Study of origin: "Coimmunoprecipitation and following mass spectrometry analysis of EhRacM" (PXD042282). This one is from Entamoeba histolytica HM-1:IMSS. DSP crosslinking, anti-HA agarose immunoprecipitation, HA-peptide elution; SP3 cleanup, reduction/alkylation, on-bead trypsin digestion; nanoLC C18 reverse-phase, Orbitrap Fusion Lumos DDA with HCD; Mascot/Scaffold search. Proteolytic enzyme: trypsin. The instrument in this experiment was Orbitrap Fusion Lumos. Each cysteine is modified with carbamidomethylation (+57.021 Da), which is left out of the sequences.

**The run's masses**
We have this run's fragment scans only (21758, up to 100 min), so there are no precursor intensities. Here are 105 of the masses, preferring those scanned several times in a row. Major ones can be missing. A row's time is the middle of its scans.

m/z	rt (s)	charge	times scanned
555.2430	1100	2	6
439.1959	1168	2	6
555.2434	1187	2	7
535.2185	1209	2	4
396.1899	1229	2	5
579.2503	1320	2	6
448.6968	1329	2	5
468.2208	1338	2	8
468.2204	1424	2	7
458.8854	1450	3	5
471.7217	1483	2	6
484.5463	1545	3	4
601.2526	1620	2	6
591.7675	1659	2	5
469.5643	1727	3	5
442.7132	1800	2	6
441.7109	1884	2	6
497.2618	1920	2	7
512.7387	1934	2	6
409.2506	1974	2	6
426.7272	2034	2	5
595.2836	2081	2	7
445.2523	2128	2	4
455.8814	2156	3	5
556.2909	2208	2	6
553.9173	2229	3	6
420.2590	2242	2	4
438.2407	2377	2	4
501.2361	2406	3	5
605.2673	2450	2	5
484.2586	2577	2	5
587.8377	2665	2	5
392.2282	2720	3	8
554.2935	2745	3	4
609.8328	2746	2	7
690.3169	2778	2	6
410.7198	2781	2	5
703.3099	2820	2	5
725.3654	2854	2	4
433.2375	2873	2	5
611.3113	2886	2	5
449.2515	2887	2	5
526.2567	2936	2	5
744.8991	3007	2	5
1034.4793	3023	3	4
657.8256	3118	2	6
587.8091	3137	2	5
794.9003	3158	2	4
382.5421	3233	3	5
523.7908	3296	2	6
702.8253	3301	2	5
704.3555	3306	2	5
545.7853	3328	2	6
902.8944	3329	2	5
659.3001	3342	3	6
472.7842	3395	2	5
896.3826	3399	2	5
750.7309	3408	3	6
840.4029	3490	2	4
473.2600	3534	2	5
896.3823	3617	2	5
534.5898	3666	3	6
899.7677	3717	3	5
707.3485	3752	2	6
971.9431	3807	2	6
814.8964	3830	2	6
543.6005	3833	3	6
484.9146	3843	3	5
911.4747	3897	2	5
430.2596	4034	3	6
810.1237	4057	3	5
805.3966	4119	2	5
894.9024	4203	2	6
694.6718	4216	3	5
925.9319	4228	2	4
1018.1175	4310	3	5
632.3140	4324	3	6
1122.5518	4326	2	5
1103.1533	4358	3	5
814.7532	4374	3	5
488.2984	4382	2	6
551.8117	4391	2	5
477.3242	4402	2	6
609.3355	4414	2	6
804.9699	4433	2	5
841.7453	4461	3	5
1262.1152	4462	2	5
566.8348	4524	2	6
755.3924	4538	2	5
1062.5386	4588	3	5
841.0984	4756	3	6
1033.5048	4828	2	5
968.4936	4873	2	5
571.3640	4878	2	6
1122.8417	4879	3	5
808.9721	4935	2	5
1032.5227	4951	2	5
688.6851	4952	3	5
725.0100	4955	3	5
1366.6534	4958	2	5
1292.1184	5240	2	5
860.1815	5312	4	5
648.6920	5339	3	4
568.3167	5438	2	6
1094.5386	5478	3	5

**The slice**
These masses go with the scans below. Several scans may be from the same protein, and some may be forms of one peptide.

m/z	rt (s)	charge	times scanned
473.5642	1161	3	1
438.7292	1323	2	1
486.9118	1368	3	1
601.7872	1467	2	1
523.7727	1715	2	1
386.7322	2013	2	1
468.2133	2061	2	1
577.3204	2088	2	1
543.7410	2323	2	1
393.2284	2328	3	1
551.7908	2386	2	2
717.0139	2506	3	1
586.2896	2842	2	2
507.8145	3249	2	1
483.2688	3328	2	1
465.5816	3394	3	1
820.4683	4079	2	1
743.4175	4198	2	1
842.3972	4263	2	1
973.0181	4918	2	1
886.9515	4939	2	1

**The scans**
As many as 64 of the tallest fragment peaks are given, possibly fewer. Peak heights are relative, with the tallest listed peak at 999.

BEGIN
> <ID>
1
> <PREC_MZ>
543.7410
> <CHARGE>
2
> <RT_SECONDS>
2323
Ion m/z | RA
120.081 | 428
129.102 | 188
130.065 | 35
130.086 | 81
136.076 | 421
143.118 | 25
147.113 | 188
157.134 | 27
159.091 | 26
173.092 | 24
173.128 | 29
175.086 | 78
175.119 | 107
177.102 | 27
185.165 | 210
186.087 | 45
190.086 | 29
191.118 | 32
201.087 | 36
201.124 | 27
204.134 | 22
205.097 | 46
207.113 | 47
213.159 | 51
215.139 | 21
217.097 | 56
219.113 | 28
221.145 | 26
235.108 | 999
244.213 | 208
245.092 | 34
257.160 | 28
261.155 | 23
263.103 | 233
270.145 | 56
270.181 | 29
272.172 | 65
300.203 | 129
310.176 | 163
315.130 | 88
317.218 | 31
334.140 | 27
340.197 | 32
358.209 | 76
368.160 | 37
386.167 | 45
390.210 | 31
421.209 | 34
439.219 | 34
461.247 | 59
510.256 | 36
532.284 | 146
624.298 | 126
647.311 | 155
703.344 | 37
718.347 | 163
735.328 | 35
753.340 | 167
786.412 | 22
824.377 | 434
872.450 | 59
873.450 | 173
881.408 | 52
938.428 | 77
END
Fragment annotation:
147.113 y1 +K
310.176 y2 +Y
439.219 y3 +E
510.256 y4 +A
624.298 y5 +N
753.340 y6 +E
824.377 y7 +A
263.103 b2 +DF
334.140 b3 +A
129.102 y1-H2O
130.086 y1-NH3
421.209 y3-H2O
735.328 y6-H2O
245.092 b2-H2O
235.108 a2
173.092 internal-AE-CO
186.087 internal-NA
191.118 internal-FA-CO
201.087 internal-AE
219.113 internal-FA
315.130 internal-AEN
386.167 internal-AENA
120.081 F immonium
136.076 Y immonium
Putative peptide: DFAENAEYK
Certainty: near certain
From: Signal recognition particle subunit SRP54 (SRP54, O15821)

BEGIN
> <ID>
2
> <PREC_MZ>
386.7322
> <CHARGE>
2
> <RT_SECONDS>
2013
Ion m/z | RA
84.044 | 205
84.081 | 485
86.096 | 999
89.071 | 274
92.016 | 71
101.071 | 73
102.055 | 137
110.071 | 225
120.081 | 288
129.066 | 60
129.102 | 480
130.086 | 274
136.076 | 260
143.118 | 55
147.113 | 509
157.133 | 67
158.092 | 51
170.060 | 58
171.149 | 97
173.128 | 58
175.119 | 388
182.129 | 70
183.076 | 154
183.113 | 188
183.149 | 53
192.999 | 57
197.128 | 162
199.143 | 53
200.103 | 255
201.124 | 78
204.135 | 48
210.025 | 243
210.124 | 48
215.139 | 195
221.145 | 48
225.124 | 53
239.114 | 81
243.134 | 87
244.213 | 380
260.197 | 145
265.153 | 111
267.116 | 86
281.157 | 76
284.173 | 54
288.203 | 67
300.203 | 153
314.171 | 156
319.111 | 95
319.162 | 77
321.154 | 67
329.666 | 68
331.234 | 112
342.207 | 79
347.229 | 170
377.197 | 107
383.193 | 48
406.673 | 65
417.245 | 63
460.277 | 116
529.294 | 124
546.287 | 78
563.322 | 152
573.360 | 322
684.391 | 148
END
Fragment annotation:
147.113 y1 +K
260.197 y2 +L
331.234 y3 +A
460.277 y4 +E
573.360 y5 +I
200.103 b2 +AQ
129.102 y1-H2O
130.086 y1-NH3
684.391 y6-NH3
342.207 y6-H2O^2
183.076 b2-NH3
314.171 internal-IEA
84.044 E-H2O immonium
84.081 K-NH3 immonium
86.096 L/I immonium
101.071 Q immonium
102.055 E immonium
Putative peptide: AQIEALK
Certainty: near certain
From: C2 NT-type domain-containing protein (EHI_169670, C4M8U8)

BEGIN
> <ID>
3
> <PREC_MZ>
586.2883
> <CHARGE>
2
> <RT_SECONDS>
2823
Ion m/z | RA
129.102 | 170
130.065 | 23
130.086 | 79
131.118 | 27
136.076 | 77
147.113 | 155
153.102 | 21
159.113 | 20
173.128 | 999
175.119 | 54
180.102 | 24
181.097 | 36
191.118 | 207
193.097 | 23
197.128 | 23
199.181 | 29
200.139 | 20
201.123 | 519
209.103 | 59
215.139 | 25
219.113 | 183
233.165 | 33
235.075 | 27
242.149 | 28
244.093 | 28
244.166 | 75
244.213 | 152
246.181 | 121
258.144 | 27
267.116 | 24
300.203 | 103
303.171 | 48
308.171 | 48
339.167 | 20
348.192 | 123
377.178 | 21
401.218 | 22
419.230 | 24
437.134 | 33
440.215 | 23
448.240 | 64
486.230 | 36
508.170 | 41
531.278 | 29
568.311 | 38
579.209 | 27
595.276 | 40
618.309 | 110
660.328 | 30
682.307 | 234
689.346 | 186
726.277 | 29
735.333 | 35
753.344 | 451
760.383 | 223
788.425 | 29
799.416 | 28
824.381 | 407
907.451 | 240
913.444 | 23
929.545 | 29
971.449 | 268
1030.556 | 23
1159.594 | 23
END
Fragment annotation:
147.113 y1 +K
246.181 y2 +V
448.240 y4 +SD
595.276 y5 +M(ox)
682.307 y6 +S
753.344 y7 +A
377.178 y7^2
824.381 y8 +A
971.449 y9 +F
486.230 y9^2
201.123 b2 +SL
348.192 b3 +F
419.230 b4 +A
129.102 y1-H2O
130.086 y1-NH3
531.278 y5-CH4SO
618.309 y6-CH4SO
689.346 y7-CH4SO
735.333 y7-H2O
760.383 y8-CH4SO
907.451 y9-CH4SO
401.218 b4-H2O
173.128 a2
191.118 internal-FA-CO
219.113 internal-FA
235.075 internal-SM(ox)
437.134 internal-SM(ox)SD
Putative peptide: SLFAASM(ox)SDVK
Certainty: near certain
From: C2 NT-type domain-containing protein (EHI_169670, C4M8U8)

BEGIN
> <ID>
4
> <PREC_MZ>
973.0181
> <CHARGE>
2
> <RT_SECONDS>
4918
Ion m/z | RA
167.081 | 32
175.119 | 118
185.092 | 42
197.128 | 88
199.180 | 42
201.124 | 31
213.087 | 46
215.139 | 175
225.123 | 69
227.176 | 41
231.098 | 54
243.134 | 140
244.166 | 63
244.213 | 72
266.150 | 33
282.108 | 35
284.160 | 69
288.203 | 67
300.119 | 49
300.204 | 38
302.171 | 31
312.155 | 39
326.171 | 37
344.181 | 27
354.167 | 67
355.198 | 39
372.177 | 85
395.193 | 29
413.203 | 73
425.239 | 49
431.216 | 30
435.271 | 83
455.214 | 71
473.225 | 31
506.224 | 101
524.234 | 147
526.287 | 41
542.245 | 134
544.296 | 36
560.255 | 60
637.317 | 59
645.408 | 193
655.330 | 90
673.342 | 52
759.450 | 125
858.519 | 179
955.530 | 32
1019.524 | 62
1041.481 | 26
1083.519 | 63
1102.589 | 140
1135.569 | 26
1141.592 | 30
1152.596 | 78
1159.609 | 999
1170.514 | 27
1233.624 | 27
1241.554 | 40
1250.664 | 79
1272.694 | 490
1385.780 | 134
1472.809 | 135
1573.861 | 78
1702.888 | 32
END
Fragment annotation:
175.119 y1 +R
288.203 y2 +I
435.271 y3 +F
645.408 y5 +PI
759.450 y6 +N
858.519 y7 +V
1102.589 y9 +ED
1159.609 y10 +G
1272.694 y11 +L
1385.780 y12 +L
1472.809 y13 +S
1573.861 y14 +T
1702.888 y15 +E
243.134 b2 +EI
372.177 b3 +E
473.225 b4 +T
560.255 b5 +S
673.342 b6 +L
955.530 y8-H2O
1141.592 y10-H2O
225.123 b2-H2O
354.167 b3-H2O
455.214 b4-H2O
542.245 b5-H2O
655.330 b6-H2O
215.139 a2
344.181 a3
199.180 internal-LL-CO
201.124 internal-SL
213.087 internal-ET-H2O
227.176 internal-LL
231.098 internal-ET
284.160 internal-TSL-H2O
302.171 internal-TSL
431.216 internal-IETS
Putative peptide: EIETSLLGEDVNPIFIR
Certainty: near certain
From: Signal recognition particle subunit SRP54 (SRP54, O15821)

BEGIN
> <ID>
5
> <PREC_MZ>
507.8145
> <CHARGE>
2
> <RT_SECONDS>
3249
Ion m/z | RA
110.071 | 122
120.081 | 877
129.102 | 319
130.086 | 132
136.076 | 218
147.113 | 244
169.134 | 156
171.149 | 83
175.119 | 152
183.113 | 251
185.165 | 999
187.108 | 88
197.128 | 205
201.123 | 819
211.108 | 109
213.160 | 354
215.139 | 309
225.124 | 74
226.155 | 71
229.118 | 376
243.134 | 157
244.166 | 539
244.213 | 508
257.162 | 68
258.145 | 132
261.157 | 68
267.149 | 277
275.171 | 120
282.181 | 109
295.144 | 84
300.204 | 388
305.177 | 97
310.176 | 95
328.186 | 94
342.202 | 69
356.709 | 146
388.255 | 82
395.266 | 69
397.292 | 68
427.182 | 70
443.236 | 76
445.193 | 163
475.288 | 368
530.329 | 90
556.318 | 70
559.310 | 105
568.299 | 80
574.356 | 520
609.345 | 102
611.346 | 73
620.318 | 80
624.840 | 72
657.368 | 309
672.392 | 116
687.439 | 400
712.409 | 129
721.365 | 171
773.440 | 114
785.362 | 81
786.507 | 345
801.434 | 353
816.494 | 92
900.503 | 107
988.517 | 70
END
Fragment annotation:
147.113 y1 +K
275.171 y2 +Q
388.255 y3 +L
475.288 y4 +S
574.356 y5 +V
687.439 y6 +I
786.507 y7 +V
229.118 b2 +EV
328.186 b3 +V
129.102 y1-H2O
130.086 y1-NH3
257.162 y2-H2O
258.145 y2-NH3
211.108 b2-H2O
310.176 b3-H2O
201.123 a2
Putative peptide: EVVIVSLQK
Certainty: near certain
From: C2 NT-type domain-containing protein (EHI_169670, C4M8U8)

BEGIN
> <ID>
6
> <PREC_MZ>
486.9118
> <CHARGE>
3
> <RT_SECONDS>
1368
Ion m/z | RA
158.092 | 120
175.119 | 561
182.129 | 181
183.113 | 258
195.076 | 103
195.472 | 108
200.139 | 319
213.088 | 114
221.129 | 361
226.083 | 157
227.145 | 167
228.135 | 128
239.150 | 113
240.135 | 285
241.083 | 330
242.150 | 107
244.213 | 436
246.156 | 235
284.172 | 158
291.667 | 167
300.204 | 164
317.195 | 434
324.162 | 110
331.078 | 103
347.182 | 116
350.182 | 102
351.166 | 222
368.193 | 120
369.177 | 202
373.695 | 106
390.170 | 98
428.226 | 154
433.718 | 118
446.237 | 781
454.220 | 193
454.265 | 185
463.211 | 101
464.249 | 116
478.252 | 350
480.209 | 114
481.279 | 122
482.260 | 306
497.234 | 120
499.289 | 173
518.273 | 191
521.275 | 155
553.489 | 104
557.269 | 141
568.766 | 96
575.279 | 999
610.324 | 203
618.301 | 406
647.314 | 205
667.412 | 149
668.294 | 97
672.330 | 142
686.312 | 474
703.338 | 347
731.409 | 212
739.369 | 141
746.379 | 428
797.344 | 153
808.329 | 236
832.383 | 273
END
Fragment annotation:
175.119 y1 +R
246.156 y2 +A
317.195 y3 +A
446.237 y4 +E
575.279 y5 +E
703.338 y6 +Q
832.383 y7 +E
499.289 b4
158.092 y1-NH3
428.226 y4-H2O
557.269 y5-H2O
686.312 y6-NH3
239.150 b2-H2O
240.135 b2-NH3
368.193 b3-H2O
369.177 b3-NH3
481.279 b4-H2O
482.260 b4-NH3
610.324 b5-NH3
739.369 b6-NH3
433.718 b7-H2O^2
242.150 internal-IQ
Putative peptide: QKEIQEQEEAAR
Certainty: near certain
From: C2 NT-type domain-containing protein (EHI_169670, C4M8U8)

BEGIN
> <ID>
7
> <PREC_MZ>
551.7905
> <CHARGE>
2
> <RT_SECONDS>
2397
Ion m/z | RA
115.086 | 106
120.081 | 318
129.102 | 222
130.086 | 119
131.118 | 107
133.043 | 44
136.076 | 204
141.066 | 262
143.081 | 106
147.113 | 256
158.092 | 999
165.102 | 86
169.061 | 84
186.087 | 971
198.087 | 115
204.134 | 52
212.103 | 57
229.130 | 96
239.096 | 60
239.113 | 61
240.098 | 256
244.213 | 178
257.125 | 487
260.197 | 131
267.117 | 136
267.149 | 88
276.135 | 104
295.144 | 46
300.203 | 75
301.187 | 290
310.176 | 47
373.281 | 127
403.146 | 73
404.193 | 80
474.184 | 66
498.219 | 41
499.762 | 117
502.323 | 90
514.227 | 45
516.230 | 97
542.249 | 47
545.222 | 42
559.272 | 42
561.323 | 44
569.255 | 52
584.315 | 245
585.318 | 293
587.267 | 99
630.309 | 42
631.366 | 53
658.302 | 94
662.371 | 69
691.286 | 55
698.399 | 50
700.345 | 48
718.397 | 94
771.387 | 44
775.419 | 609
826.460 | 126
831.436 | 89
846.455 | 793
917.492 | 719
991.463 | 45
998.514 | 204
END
Fragment annotation:
147.113 y1 +K
260.197 y2 +L
373.281 y3 +L
502.323 y4 +E
631.366 y5 +E
718.397 y6 +S
775.419 y7 +G
846.455 y8 +A
917.492 y9 +A
186.087 b2 +NA
257.125 b3 +A
129.102 y1-H2O
130.086 y1-NH3
169.061 b2-NH3
239.113 b3-H2O
240.098 b3-NH3
158.092 a2
229.130 a3
115.086 internal-AA-CO
143.081 internal-AA
403.146 internal-GSEE
Putative peptide: NAAAGSEELLK
Certainty: near certain
From: C2 NT-type domain-containing protein (EHI_169670, C4M8U8)

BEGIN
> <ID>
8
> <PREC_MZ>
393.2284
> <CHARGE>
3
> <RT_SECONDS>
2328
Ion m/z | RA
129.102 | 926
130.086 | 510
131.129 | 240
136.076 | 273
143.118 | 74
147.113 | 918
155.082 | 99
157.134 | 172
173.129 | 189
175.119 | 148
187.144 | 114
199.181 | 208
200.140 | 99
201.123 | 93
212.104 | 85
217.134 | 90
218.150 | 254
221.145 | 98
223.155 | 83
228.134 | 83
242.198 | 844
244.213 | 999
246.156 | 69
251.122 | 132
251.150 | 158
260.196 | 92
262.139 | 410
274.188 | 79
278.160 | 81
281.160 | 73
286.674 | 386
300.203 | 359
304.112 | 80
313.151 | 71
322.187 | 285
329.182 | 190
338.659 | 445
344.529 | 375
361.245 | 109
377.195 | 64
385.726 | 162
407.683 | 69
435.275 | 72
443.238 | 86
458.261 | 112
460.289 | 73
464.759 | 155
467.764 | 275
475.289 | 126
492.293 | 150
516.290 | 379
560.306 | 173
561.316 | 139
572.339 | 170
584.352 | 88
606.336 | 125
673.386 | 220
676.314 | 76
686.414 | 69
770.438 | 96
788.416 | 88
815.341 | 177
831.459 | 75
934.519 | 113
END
Fragment annotation:
147.113 y1 +K
260.196 y2 +I
361.245 y3 +T
475.289 y4 +N
572.339 y5 +P
286.674 y5^2
322.187 b3 +AIH
435.275 b4 +I
492.293 b5 +G
606.336 b6 +N
516.290 b10^2
129.102 y1-H2O
130.086 y1-NH3
458.261 y4-NH3
278.160 y5-NH3^2
157.134 a2
313.151 internal-PNT
329.182 internal-NTI
Putative peptide: AIHIGNPNTIK
Certainty: near certain
From: Pyruvate kinase (EHI_098420, C4LXC4)

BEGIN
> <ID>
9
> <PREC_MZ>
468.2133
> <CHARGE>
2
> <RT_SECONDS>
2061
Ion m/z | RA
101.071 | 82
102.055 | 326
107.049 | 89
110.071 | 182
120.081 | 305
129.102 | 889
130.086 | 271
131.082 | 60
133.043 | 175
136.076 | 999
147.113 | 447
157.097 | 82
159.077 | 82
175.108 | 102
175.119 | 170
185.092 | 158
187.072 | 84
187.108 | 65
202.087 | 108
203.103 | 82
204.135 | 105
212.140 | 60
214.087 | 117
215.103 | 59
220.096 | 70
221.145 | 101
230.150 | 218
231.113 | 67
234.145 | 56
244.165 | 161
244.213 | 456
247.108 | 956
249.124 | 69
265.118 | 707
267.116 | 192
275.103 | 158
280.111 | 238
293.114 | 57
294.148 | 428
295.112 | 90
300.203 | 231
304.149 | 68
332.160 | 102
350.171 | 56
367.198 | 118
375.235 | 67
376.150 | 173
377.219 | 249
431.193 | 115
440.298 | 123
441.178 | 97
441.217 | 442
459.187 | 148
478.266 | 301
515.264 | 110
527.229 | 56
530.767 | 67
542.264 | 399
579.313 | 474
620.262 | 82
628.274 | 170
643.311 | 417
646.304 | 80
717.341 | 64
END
Fragment annotation:
147.113 y1 +K
294.148 y2 +M(ox)
441.217 y3 +F
542.264 y4 +T
643.311 y5 +T
293.114 b2 +EY
129.102 y1-H2O
130.086 y1-NH3
230.150 y2-CH4SO
377.219 y3-CH4SO
478.266 y4-CH4SO
579.313 y5-CH4SO
275.103 b2-H2O
376.150 b3-H2O
102.055 a1
265.118 a2
332.160 internal-TTF-H2O
350.171 internal-TTF
120.081 F immonium
136.076 Y immonium
Putative peptide: EYTTFM(ox)K
Certainty: near certain
From: Pyruvate kinase (EHI_098420, C4LXC4)

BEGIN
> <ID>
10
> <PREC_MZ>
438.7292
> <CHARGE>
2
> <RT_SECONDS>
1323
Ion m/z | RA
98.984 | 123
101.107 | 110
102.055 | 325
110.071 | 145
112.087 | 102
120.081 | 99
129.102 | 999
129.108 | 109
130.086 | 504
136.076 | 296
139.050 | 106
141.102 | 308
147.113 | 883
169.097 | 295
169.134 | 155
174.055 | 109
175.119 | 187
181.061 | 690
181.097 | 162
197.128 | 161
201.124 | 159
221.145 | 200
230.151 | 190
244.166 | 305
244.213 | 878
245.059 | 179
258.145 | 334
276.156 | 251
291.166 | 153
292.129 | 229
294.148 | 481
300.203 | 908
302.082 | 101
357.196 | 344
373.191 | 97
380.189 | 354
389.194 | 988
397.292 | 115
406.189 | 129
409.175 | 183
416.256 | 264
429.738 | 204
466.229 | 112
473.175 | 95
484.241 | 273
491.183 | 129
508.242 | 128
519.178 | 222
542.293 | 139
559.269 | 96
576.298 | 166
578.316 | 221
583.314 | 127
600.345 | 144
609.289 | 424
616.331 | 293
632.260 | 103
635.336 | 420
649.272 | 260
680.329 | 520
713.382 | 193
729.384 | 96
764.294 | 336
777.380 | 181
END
Fragment annotation:
147.113 y1 +K
294.148 y2 +M(ox)
409.175 y3 +D
508.242 y4 +V
609.289 y5 +T
680.329 y6 +A
777.380 y7 +P
389.194 y7^2
197.128 b2 +VP
583.314 b6
129.102 y1-H2O
130.086 y1-NH3
230.151 y2-CH4SO
616.331 y6-CH4SO
713.382 y7-CH4SO
357.196 y7-CH4SO^2
380.189 y7-H2O^2
169.134 a2
484.241 internal-PATVD
101.107 K immonium
Putative peptide: VPATVDM(ox)K
Certainty: near certain
From: C2 NT-type domain-containing protein (EHI_169670, C4M8U8)

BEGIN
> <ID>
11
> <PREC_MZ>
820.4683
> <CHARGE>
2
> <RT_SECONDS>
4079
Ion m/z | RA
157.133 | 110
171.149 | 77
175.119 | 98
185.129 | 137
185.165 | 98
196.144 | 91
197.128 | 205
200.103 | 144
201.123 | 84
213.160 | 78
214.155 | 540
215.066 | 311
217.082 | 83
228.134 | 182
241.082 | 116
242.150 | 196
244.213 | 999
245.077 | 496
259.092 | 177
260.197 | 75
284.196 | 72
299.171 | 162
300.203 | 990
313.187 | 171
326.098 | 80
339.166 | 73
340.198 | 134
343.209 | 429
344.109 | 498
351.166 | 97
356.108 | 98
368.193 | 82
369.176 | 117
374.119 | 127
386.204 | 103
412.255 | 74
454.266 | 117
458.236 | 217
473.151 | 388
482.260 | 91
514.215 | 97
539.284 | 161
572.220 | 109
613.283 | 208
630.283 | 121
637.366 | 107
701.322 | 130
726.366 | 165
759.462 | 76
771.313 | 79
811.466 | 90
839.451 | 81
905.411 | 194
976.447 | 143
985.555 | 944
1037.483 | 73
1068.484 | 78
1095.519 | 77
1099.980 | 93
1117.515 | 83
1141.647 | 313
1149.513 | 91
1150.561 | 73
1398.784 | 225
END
Fragment annotation:
260.197 y2 +LK
759.462 y7
985.555 y9 +PE
1141.647 y11 +GV
1398.784 y14 +SGI
242.150 b2 +QI
386.204 b4 +SG
368.193 b4-H2O
369.176 b4-NH3
482.260 b5-NH3
539.284 b6-NH3
637.366 b7-H2O
214.155 a2
811.466 prec-H2O^2
228.134 internal-GIG
514.215 internal-PEGTE
613.283 internal-PEGTEV
Putative peptide: QISGIGVPEGTEVILK
Certainty: very likely
From: C2 NT-type domain-containing protein (EHI_169670, C4M8U8)

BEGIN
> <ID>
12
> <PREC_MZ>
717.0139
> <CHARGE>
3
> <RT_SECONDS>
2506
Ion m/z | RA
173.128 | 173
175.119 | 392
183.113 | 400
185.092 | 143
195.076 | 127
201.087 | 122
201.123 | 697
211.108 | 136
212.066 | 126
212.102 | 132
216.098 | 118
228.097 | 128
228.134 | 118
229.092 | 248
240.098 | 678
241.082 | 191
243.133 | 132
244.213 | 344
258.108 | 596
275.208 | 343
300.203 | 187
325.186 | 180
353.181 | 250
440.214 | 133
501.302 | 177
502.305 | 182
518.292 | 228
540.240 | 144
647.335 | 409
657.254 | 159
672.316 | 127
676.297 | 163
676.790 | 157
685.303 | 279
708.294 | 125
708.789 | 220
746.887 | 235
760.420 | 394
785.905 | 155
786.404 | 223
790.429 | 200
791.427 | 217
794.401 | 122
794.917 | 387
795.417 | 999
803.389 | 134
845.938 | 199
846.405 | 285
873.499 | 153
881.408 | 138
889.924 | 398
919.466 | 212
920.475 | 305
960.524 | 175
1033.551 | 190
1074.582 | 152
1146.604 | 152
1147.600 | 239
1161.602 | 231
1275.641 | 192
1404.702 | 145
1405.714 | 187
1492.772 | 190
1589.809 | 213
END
Fragment annotation:
275.208 y2 +KK
518.292 y4 +NE
647.335 y5 +E
760.420 y6 +I
873.499 y7 +I
960.524 y8 +S
1074.582 y9 +N
1161.602 y10 +S
1275.641 y11 +N
1404.702 y12 +E
846.405 y15^2 +SAE
889.924 y16^2 +S
258.108 b2 +EQ
881.408 y16-NH3^2
240.098 b2-H2O
241.082 b2-NH3
353.181 b3-H2O
440.214 b4-H2O
1405.714 y12+i
Putative peptide: EQISSAEENSNSIIENEKK
Certainty: near certain
From: C2 NT-type domain-containing protein (EHI_169670, C4M8U8)
Probably co-isolated: EVNNTPSGSINIETTSPEKK, charge 3, m/z 715.69; its peaks: y4 501.302, y7 790.429, y8 919.466, y10 1146.604

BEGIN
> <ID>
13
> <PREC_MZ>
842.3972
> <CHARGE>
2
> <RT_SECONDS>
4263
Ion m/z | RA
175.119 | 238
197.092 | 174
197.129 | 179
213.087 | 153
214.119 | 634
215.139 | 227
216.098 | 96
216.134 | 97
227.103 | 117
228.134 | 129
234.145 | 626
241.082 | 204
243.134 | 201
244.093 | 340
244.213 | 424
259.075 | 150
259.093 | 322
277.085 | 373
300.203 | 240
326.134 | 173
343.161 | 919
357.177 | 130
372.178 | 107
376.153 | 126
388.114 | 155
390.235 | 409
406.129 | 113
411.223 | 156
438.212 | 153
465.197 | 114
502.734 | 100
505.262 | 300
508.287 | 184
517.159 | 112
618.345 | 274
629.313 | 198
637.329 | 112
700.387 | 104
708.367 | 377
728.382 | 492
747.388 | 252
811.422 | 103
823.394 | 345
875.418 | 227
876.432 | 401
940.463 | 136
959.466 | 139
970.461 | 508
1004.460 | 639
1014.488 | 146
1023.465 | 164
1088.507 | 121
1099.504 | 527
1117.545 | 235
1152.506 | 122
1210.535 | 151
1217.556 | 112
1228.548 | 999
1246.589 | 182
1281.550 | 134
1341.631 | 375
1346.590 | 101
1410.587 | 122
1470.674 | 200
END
Fragment annotation:
175.119 y1 +R
508.287 y4 +SFV
637.329 y5 +E
708.367 y6 +A
823.394 y7 +D
970.461 y8 +F
1099.504 y9 +E
1228.548 y10 +E
1341.631 y11 +I
1470.674 y12 +E
214.119 b2 +VN
343.161 b3 +E
1210.535 y10-H2O
197.092 b2-NH3
326.134 b3-NH3
357.177 internal-NEI
372.178 internal-EIE
Putative peptide: VNEIEEFDAESFVR
Certainty: near certain
From: Signal recognition particle subunit SRP54 (SRP54, O15821)

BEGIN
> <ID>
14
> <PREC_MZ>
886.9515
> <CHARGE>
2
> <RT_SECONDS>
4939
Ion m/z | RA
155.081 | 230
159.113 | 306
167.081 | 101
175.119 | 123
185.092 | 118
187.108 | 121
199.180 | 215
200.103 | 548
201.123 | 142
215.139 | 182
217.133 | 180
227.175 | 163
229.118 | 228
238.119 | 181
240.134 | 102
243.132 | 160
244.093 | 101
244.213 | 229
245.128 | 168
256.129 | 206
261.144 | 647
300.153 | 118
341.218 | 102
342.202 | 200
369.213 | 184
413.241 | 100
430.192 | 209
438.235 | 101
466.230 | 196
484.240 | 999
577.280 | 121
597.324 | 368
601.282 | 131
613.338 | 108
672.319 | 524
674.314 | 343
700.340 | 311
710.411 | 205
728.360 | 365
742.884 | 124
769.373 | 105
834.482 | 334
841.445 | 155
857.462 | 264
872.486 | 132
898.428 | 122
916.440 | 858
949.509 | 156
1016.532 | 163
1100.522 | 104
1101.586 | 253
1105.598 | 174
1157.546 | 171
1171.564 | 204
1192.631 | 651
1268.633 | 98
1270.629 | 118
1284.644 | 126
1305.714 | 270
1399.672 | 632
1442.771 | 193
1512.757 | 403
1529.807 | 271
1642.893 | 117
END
Fragment annotation:
261.144 y2 +IE
857.462 y8
1101.586 y10 +PF
243.132 b2 +IE
601.282 b5 +KDD
672.319 b6 +A
769.373 b7 +P
916.440 b8 +F
1100.522 b10 +PS
1171.564 b11 +A
1284.644 b12 +L
1399.672 b13 +D
700.340 b13^2
1512.757 b14 +L
898.428 b8-H2O
577.280 b11-H2O^2
215.139 a2
238.119 internal-PSA-H2O
256.129 internal-PSA
300.153 internal-ALD
342.202 internal-LDL
369.213 internal-PSAL
413.241 internal-ALDL
430.192 internal-KDDA
484.240 internal-PSALD
597.324 internal-PSALDL
613.338 internal-PFPSAL
Putative peptide: IEKDDAPFPSALDLIE
Certainty: near certain
From: C2 NT-type domain-containing protein (EHI_169670, C4M8U8)
Probably co-isolated: GAAAGEGLGNAFLSHISGVDGIYQVVR, charge 3, m/z 886.79; its peaks: y1 175.119, b3 200.103, y7 834.482, y8 949.509, y10 1105.598, y11 1192.631, y12 1305.714, y13 1442.771, y14 1529.807, y15 1642.893

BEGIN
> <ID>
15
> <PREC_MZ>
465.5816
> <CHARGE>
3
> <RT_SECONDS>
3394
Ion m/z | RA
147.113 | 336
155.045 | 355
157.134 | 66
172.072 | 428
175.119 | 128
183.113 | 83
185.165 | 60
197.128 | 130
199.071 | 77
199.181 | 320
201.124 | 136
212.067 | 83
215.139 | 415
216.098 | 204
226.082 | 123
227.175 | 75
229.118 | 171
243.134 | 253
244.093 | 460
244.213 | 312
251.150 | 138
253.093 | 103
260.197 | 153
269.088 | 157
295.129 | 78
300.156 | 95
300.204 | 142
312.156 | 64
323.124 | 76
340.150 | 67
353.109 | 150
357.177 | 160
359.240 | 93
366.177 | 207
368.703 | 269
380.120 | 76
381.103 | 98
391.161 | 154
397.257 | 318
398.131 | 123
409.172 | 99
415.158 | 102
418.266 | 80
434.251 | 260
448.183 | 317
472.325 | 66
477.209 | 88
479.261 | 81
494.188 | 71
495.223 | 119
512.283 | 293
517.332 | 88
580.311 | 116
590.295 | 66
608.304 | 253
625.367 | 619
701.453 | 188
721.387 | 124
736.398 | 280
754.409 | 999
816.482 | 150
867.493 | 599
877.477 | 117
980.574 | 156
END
Fragment annotation:
147.113 y1 +K
260.197 y2 +L
397.257 y3 +H
512.283 y4 +D
625.367 y5 +L
754.409 y6 +E
867.493 y7 +I
434.251 y7^2
980.574 y8 +I
172.072 b2 +GN
415.158 b4 +NE
736.398 y6-H2O
368.703 y6-H2O^2
155.045 b2-NH3
269.088 b3-NH3
398.131 b4-NH3
199.181 internal-II-CO
201.124 internal-LD-CO
215.139 internal-EI-CO
216.098 internal-NE-CO
226.082 internal-NE-H2O
227.175 internal-II
229.118 internal-LD
243.134 internal-EI
244.093 internal-NE
251.150 internal-HL
253.093 internal-DH
357.177 internal-NEI
366.177 internal-LDH
479.261 internal-LDHL
495.223 internal-ELDH
Putative peptide: GNNEIIELDHLK
Certainty: near certain
From: C2 NT-type domain-containing protein (EHI_169670, C4M8U8)

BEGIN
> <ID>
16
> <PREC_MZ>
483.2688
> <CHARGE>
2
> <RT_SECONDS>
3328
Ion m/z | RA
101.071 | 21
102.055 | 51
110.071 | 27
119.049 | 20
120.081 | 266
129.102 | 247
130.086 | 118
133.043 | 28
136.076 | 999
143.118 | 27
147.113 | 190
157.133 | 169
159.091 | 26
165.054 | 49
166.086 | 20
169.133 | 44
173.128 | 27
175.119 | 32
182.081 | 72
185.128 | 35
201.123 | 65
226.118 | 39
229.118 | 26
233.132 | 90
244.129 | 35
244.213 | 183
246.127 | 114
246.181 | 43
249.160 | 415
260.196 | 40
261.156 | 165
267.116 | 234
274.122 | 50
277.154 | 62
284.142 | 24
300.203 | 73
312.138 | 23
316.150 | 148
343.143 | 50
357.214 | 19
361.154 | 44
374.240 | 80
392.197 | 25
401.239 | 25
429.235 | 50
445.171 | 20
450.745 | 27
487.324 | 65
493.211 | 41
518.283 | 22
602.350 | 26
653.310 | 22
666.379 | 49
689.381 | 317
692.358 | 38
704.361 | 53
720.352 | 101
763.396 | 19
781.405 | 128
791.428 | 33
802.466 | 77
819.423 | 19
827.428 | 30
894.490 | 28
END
Fragment annotation:
147.113 y1 +K
261.156 y2 +N
374.240 y3 +L
487.324 y4 +I
602.350 y5 +D
689.381 y6 +S
802.466 y7 +L
277.154 b2 +YL
819.423 b7
129.102 y1-H2O
130.086 y1-NH3
244.129 y2-NH3
357.214 y3-NH3
249.160 a2
791.428 a7
173.128 internal-LS-CO
201.123 internal-LS
229.118 internal-DI
316.150 internal-LSD
429.235 internal-LSDI
136.076 Y immonium
Putative peptide: YLSDILNK
Certainty: near certain
From: C2 NT-type domain-containing protein (EHI_169670, C4M8U8)

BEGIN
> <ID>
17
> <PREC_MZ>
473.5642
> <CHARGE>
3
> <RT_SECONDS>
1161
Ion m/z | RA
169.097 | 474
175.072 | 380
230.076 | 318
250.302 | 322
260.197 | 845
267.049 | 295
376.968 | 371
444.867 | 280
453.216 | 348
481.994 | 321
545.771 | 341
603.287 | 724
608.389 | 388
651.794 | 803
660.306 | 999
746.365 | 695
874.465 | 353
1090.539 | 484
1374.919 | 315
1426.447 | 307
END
Fragment annotation:
260.197 y2 +LK
746.365 y6
874.465 y7 +K
1090.539 y9 +SE
545.771 y9^2
603.287 y10^2 +D
660.306 y11^2 +N
651.794 y11-NH3^2
230.076 internal-ND
Putative peptide: VNDSEKENNELK
Certainty: near certain
From: C2 NT-type domain-containing protein (EHI_169670, C4M8U8)

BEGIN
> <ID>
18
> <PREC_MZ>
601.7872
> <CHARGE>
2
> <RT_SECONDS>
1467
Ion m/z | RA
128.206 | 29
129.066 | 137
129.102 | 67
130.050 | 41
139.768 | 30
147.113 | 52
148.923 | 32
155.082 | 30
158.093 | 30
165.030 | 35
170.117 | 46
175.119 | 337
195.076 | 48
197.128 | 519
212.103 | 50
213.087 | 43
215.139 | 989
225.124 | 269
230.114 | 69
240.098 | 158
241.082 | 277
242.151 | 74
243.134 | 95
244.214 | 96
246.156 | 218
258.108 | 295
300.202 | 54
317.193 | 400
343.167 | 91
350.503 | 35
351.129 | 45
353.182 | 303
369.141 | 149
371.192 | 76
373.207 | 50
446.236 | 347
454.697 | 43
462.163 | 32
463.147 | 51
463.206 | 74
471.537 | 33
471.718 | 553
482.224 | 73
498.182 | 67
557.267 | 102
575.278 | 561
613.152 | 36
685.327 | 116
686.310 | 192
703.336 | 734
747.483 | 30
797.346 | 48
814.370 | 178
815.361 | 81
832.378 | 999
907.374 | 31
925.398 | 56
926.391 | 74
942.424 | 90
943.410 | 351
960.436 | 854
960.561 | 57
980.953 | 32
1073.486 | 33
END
Compared with scan 6, this peptide measures about 256.15 Da lighter. The peaks in common include scan 6's y1, y2, y3, y4, y5, y6 and y7. Moved by the same mass: scan 6's b4 to 243.134 (b2 here).
Fragment annotation:
175.119 y1 +R
246.156 y2 +A
317.193 y3 +A
446.236 y4 +E
575.278 y5 +E
703.336 y6 +Q
832.378 y7 +E
960.436 y8 +Q
243.134 b2 +EI
371.192 b3 +Q
158.093 y1-NH3
557.267 y5-H2O
685.327 y6-H2O
686.310 y6-NH3
343.167 y6-H2O^2
814.370 y7-H2O
942.424 y8-H2O
943.410 y8-NH3
471.718 y8-H2O^2
225.124 b2-H2O
353.182 b3-H2O
482.224 b4-H2O
215.139 a2
230.114 internal-QE-CO
240.098 internal-QE-H2O
242.151 internal-IQ
258.108 internal-QE
Putative peptide: EIQEQEEAAR
Certainty: near certain
From: C2 NT-type domain-containing protein (EHI_169670, C4M8U8)

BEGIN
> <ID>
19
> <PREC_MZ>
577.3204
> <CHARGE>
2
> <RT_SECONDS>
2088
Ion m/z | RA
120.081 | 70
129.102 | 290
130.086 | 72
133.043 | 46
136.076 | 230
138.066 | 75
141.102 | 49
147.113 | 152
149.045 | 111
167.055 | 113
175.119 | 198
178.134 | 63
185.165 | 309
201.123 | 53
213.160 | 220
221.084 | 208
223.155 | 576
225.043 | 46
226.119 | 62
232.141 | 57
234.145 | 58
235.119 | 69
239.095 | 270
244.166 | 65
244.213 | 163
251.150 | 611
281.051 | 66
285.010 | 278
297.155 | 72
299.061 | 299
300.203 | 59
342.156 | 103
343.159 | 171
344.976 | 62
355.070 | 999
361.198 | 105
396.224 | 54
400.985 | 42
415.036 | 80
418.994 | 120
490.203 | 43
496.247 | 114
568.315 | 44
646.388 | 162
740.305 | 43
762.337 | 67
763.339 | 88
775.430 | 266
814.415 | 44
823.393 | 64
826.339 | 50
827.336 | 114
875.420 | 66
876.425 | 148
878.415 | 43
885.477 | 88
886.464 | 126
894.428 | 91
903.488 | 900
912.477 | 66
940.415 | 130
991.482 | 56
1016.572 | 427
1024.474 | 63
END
Fragment annotation:
175.119 y1 +R
646.388 y6
775.430 y7 +E
903.488 y8 +Q
1016.572 y9 +L
251.150 b2 +HL
885.477 y8-H2O
886.464 y8-NH3
361.198 b3-H2O
223.155 a2
568.315 prec-H2O^2
Putative peptide: HLQEGTLTVR
Certainty: near certain
From: Signal recognition particle subunit SRP54 (SRP54, O15821)

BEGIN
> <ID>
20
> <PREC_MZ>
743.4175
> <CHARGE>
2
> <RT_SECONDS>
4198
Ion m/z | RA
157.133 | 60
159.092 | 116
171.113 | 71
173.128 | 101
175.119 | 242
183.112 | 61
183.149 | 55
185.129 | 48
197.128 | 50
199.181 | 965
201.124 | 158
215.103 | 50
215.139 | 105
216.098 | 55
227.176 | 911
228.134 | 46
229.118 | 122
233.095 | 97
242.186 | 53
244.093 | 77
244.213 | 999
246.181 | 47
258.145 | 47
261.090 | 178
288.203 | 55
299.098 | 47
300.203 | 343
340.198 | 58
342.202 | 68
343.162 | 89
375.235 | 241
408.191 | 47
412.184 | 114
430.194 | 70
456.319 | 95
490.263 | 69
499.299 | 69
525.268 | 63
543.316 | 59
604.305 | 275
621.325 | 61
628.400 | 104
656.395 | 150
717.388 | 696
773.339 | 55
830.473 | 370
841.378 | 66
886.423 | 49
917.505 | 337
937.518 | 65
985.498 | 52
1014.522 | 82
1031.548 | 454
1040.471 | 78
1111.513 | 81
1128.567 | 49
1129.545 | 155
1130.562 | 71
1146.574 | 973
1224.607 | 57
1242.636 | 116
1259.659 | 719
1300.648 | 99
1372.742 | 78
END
Fragment annotation:
175.119 y1 +R
288.203 y2 +I
375.235 y3 +S
490.263 y4 +D
604.305 y5 +N
717.388 y6 +I
830.473 y7 +I
917.505 y8 +S
1031.548 y9 +N
1146.574 y10 +D
1259.659 y11 +I
1372.742 y12 +L
227.176 b2 +IL
1014.522 y9-NH3
1128.567 y10-H2O
1129.545 y10-NH3
1242.636 y11-NH3
621.325 y11-H2O^2
199.181 a2
173.128 internal-SI-CO
183.112 internal-SI-H2O
201.124 internal-SI
228.134 internal-IN
229.118 internal-ID
342.202 internal-LID
343.162 internal-IDN
430.194 internal-IDNS
Putative peptide: ILIDNSIINDSIR
Certainty: near certain
From: Uncharacterized protein (EHI_199130, C4LWV8)

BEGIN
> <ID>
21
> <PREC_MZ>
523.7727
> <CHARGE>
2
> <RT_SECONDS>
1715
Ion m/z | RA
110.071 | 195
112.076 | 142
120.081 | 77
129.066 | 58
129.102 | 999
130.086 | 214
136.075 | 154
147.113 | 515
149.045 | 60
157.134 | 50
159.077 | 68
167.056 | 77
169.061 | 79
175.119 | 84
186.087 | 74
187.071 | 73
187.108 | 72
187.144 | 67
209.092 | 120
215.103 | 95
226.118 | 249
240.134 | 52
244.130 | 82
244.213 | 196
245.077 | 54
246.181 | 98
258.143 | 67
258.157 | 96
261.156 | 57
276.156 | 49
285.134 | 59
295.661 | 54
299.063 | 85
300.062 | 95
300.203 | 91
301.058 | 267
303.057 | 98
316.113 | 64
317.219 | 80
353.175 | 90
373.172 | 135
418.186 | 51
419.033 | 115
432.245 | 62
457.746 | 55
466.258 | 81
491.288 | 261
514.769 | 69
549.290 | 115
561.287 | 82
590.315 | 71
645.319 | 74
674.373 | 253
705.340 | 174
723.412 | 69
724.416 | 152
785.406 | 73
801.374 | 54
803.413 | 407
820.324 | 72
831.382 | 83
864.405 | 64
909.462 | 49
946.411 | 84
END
Fragment annotation:
147.113 y1 +K
246.181 y2 +V
317.219 y3 +A
432.245 y4 +D
561.287 y5 +E
674.373 y6 +I
803.413 y7 +E
466.258 y8^2 +K
244.130 b2 +DK
373.172 b3 +E
129.102 y1-H2O
130.086 y1-NH3
785.406 y7-H2O
457.746 y8-NH3^2
226.118 b2-H2O
514.769 prec-H2O^2
316.113 internal-EDA
Putative peptide: DKEIEDAVK
Certainty: near certain
From: C2 NT-type domain-containing protein (EHI_169670, C4M8U8)

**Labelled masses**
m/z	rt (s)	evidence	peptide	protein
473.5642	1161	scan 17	VNDSEKENNELK	C2 NT-type domain-containing protein (C4M8U8)
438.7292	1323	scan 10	VPATVDM(ox)K	C2 NT-type domain-containing protein (C4M8U8)
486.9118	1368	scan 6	QKEIQEQEEAAR	C2 NT-type domain-containing protein (C4M8U8)
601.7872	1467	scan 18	EIQEQEEAAR	C2 NT-type domain-containing protein (C4M8U8)
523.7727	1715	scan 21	DKEIEDAVK	C2 NT-type domain-containing protein (C4M8U8)
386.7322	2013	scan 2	AQIEALK	C2 NT-type domain-containing protein (C4M8U8)
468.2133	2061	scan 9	EYTTFM(ox)K	Pyruvate kinase (C4LXC4)
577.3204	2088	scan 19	HLQEGTLTVR	SRP54
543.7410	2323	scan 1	DFAENAEYK	SRP54
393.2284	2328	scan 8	AIHIGNPNTIK	Pyruvate kinase (C4LXC4)
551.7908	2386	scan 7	NAAAGSEELLK	C2 NT-type domain-containing protein (C4M8U8)
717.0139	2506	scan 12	EQISSAEENSNSIIENEKK	C2 NT-type domain-containing protein (C4M8U8)
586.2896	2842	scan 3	SLFAASM(ox)SDVK	C2 NT-type domain-containing protein (C4M8U8)
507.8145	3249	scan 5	EVVIVSLQK	C2 NT-type domain-containing protein (C4M8U8)
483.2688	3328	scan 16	YLSDILNK	C2 NT-type domain-containing protein (C4M8U8)
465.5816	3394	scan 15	GNNEIIELDHLK	C2 NT-type domain-containing protein (C4M8U8)
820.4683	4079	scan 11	QISGIGVPEGTEVILK	C2 NT-type domain-containing protein (C4M8U8)
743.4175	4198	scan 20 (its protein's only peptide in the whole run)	ILIDNSIINDSIR	Uncharacterized protein (C4LWV8) (rests on one peptide)
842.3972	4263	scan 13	VNEIEEFDAESFVR	SRP54
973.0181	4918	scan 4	EIETSLLGEDVNPIFIR	SRP54
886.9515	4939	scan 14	IEKDDAPFPSALDLIE	C2 NT-type domain-containing protein (C4M8U8)

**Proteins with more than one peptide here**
- Scans 1, 4, 13 and 19: 4 peptides of Signal recognition particle subunit SRP54 (SRP54, O15821). These scans cover residues 34-50, 279-292, 309-317 and 322-331 of its 487 residues.
- Scans 2, 3, 5, 6, 7, 10, 11, 12, 14, 15, 16, 17, 18 and 21: 14 peptides of C2 NT-type domain-containing protein (EHI_169670, C4M8U8). These scans cover residues 19-34, 125-132, 216-227, 256-266, 307-313, 317-325, 426-437, 453-463, 488-506, 540-548, 609-620, 711-718 and 848-863 of its 863 residues.
- Scans 8 and 9: 2 peptides of Pyruvate kinase (EHI_098420, C4LXC4). These scans cover residues 93-103 and 246-252 of its 321 residues.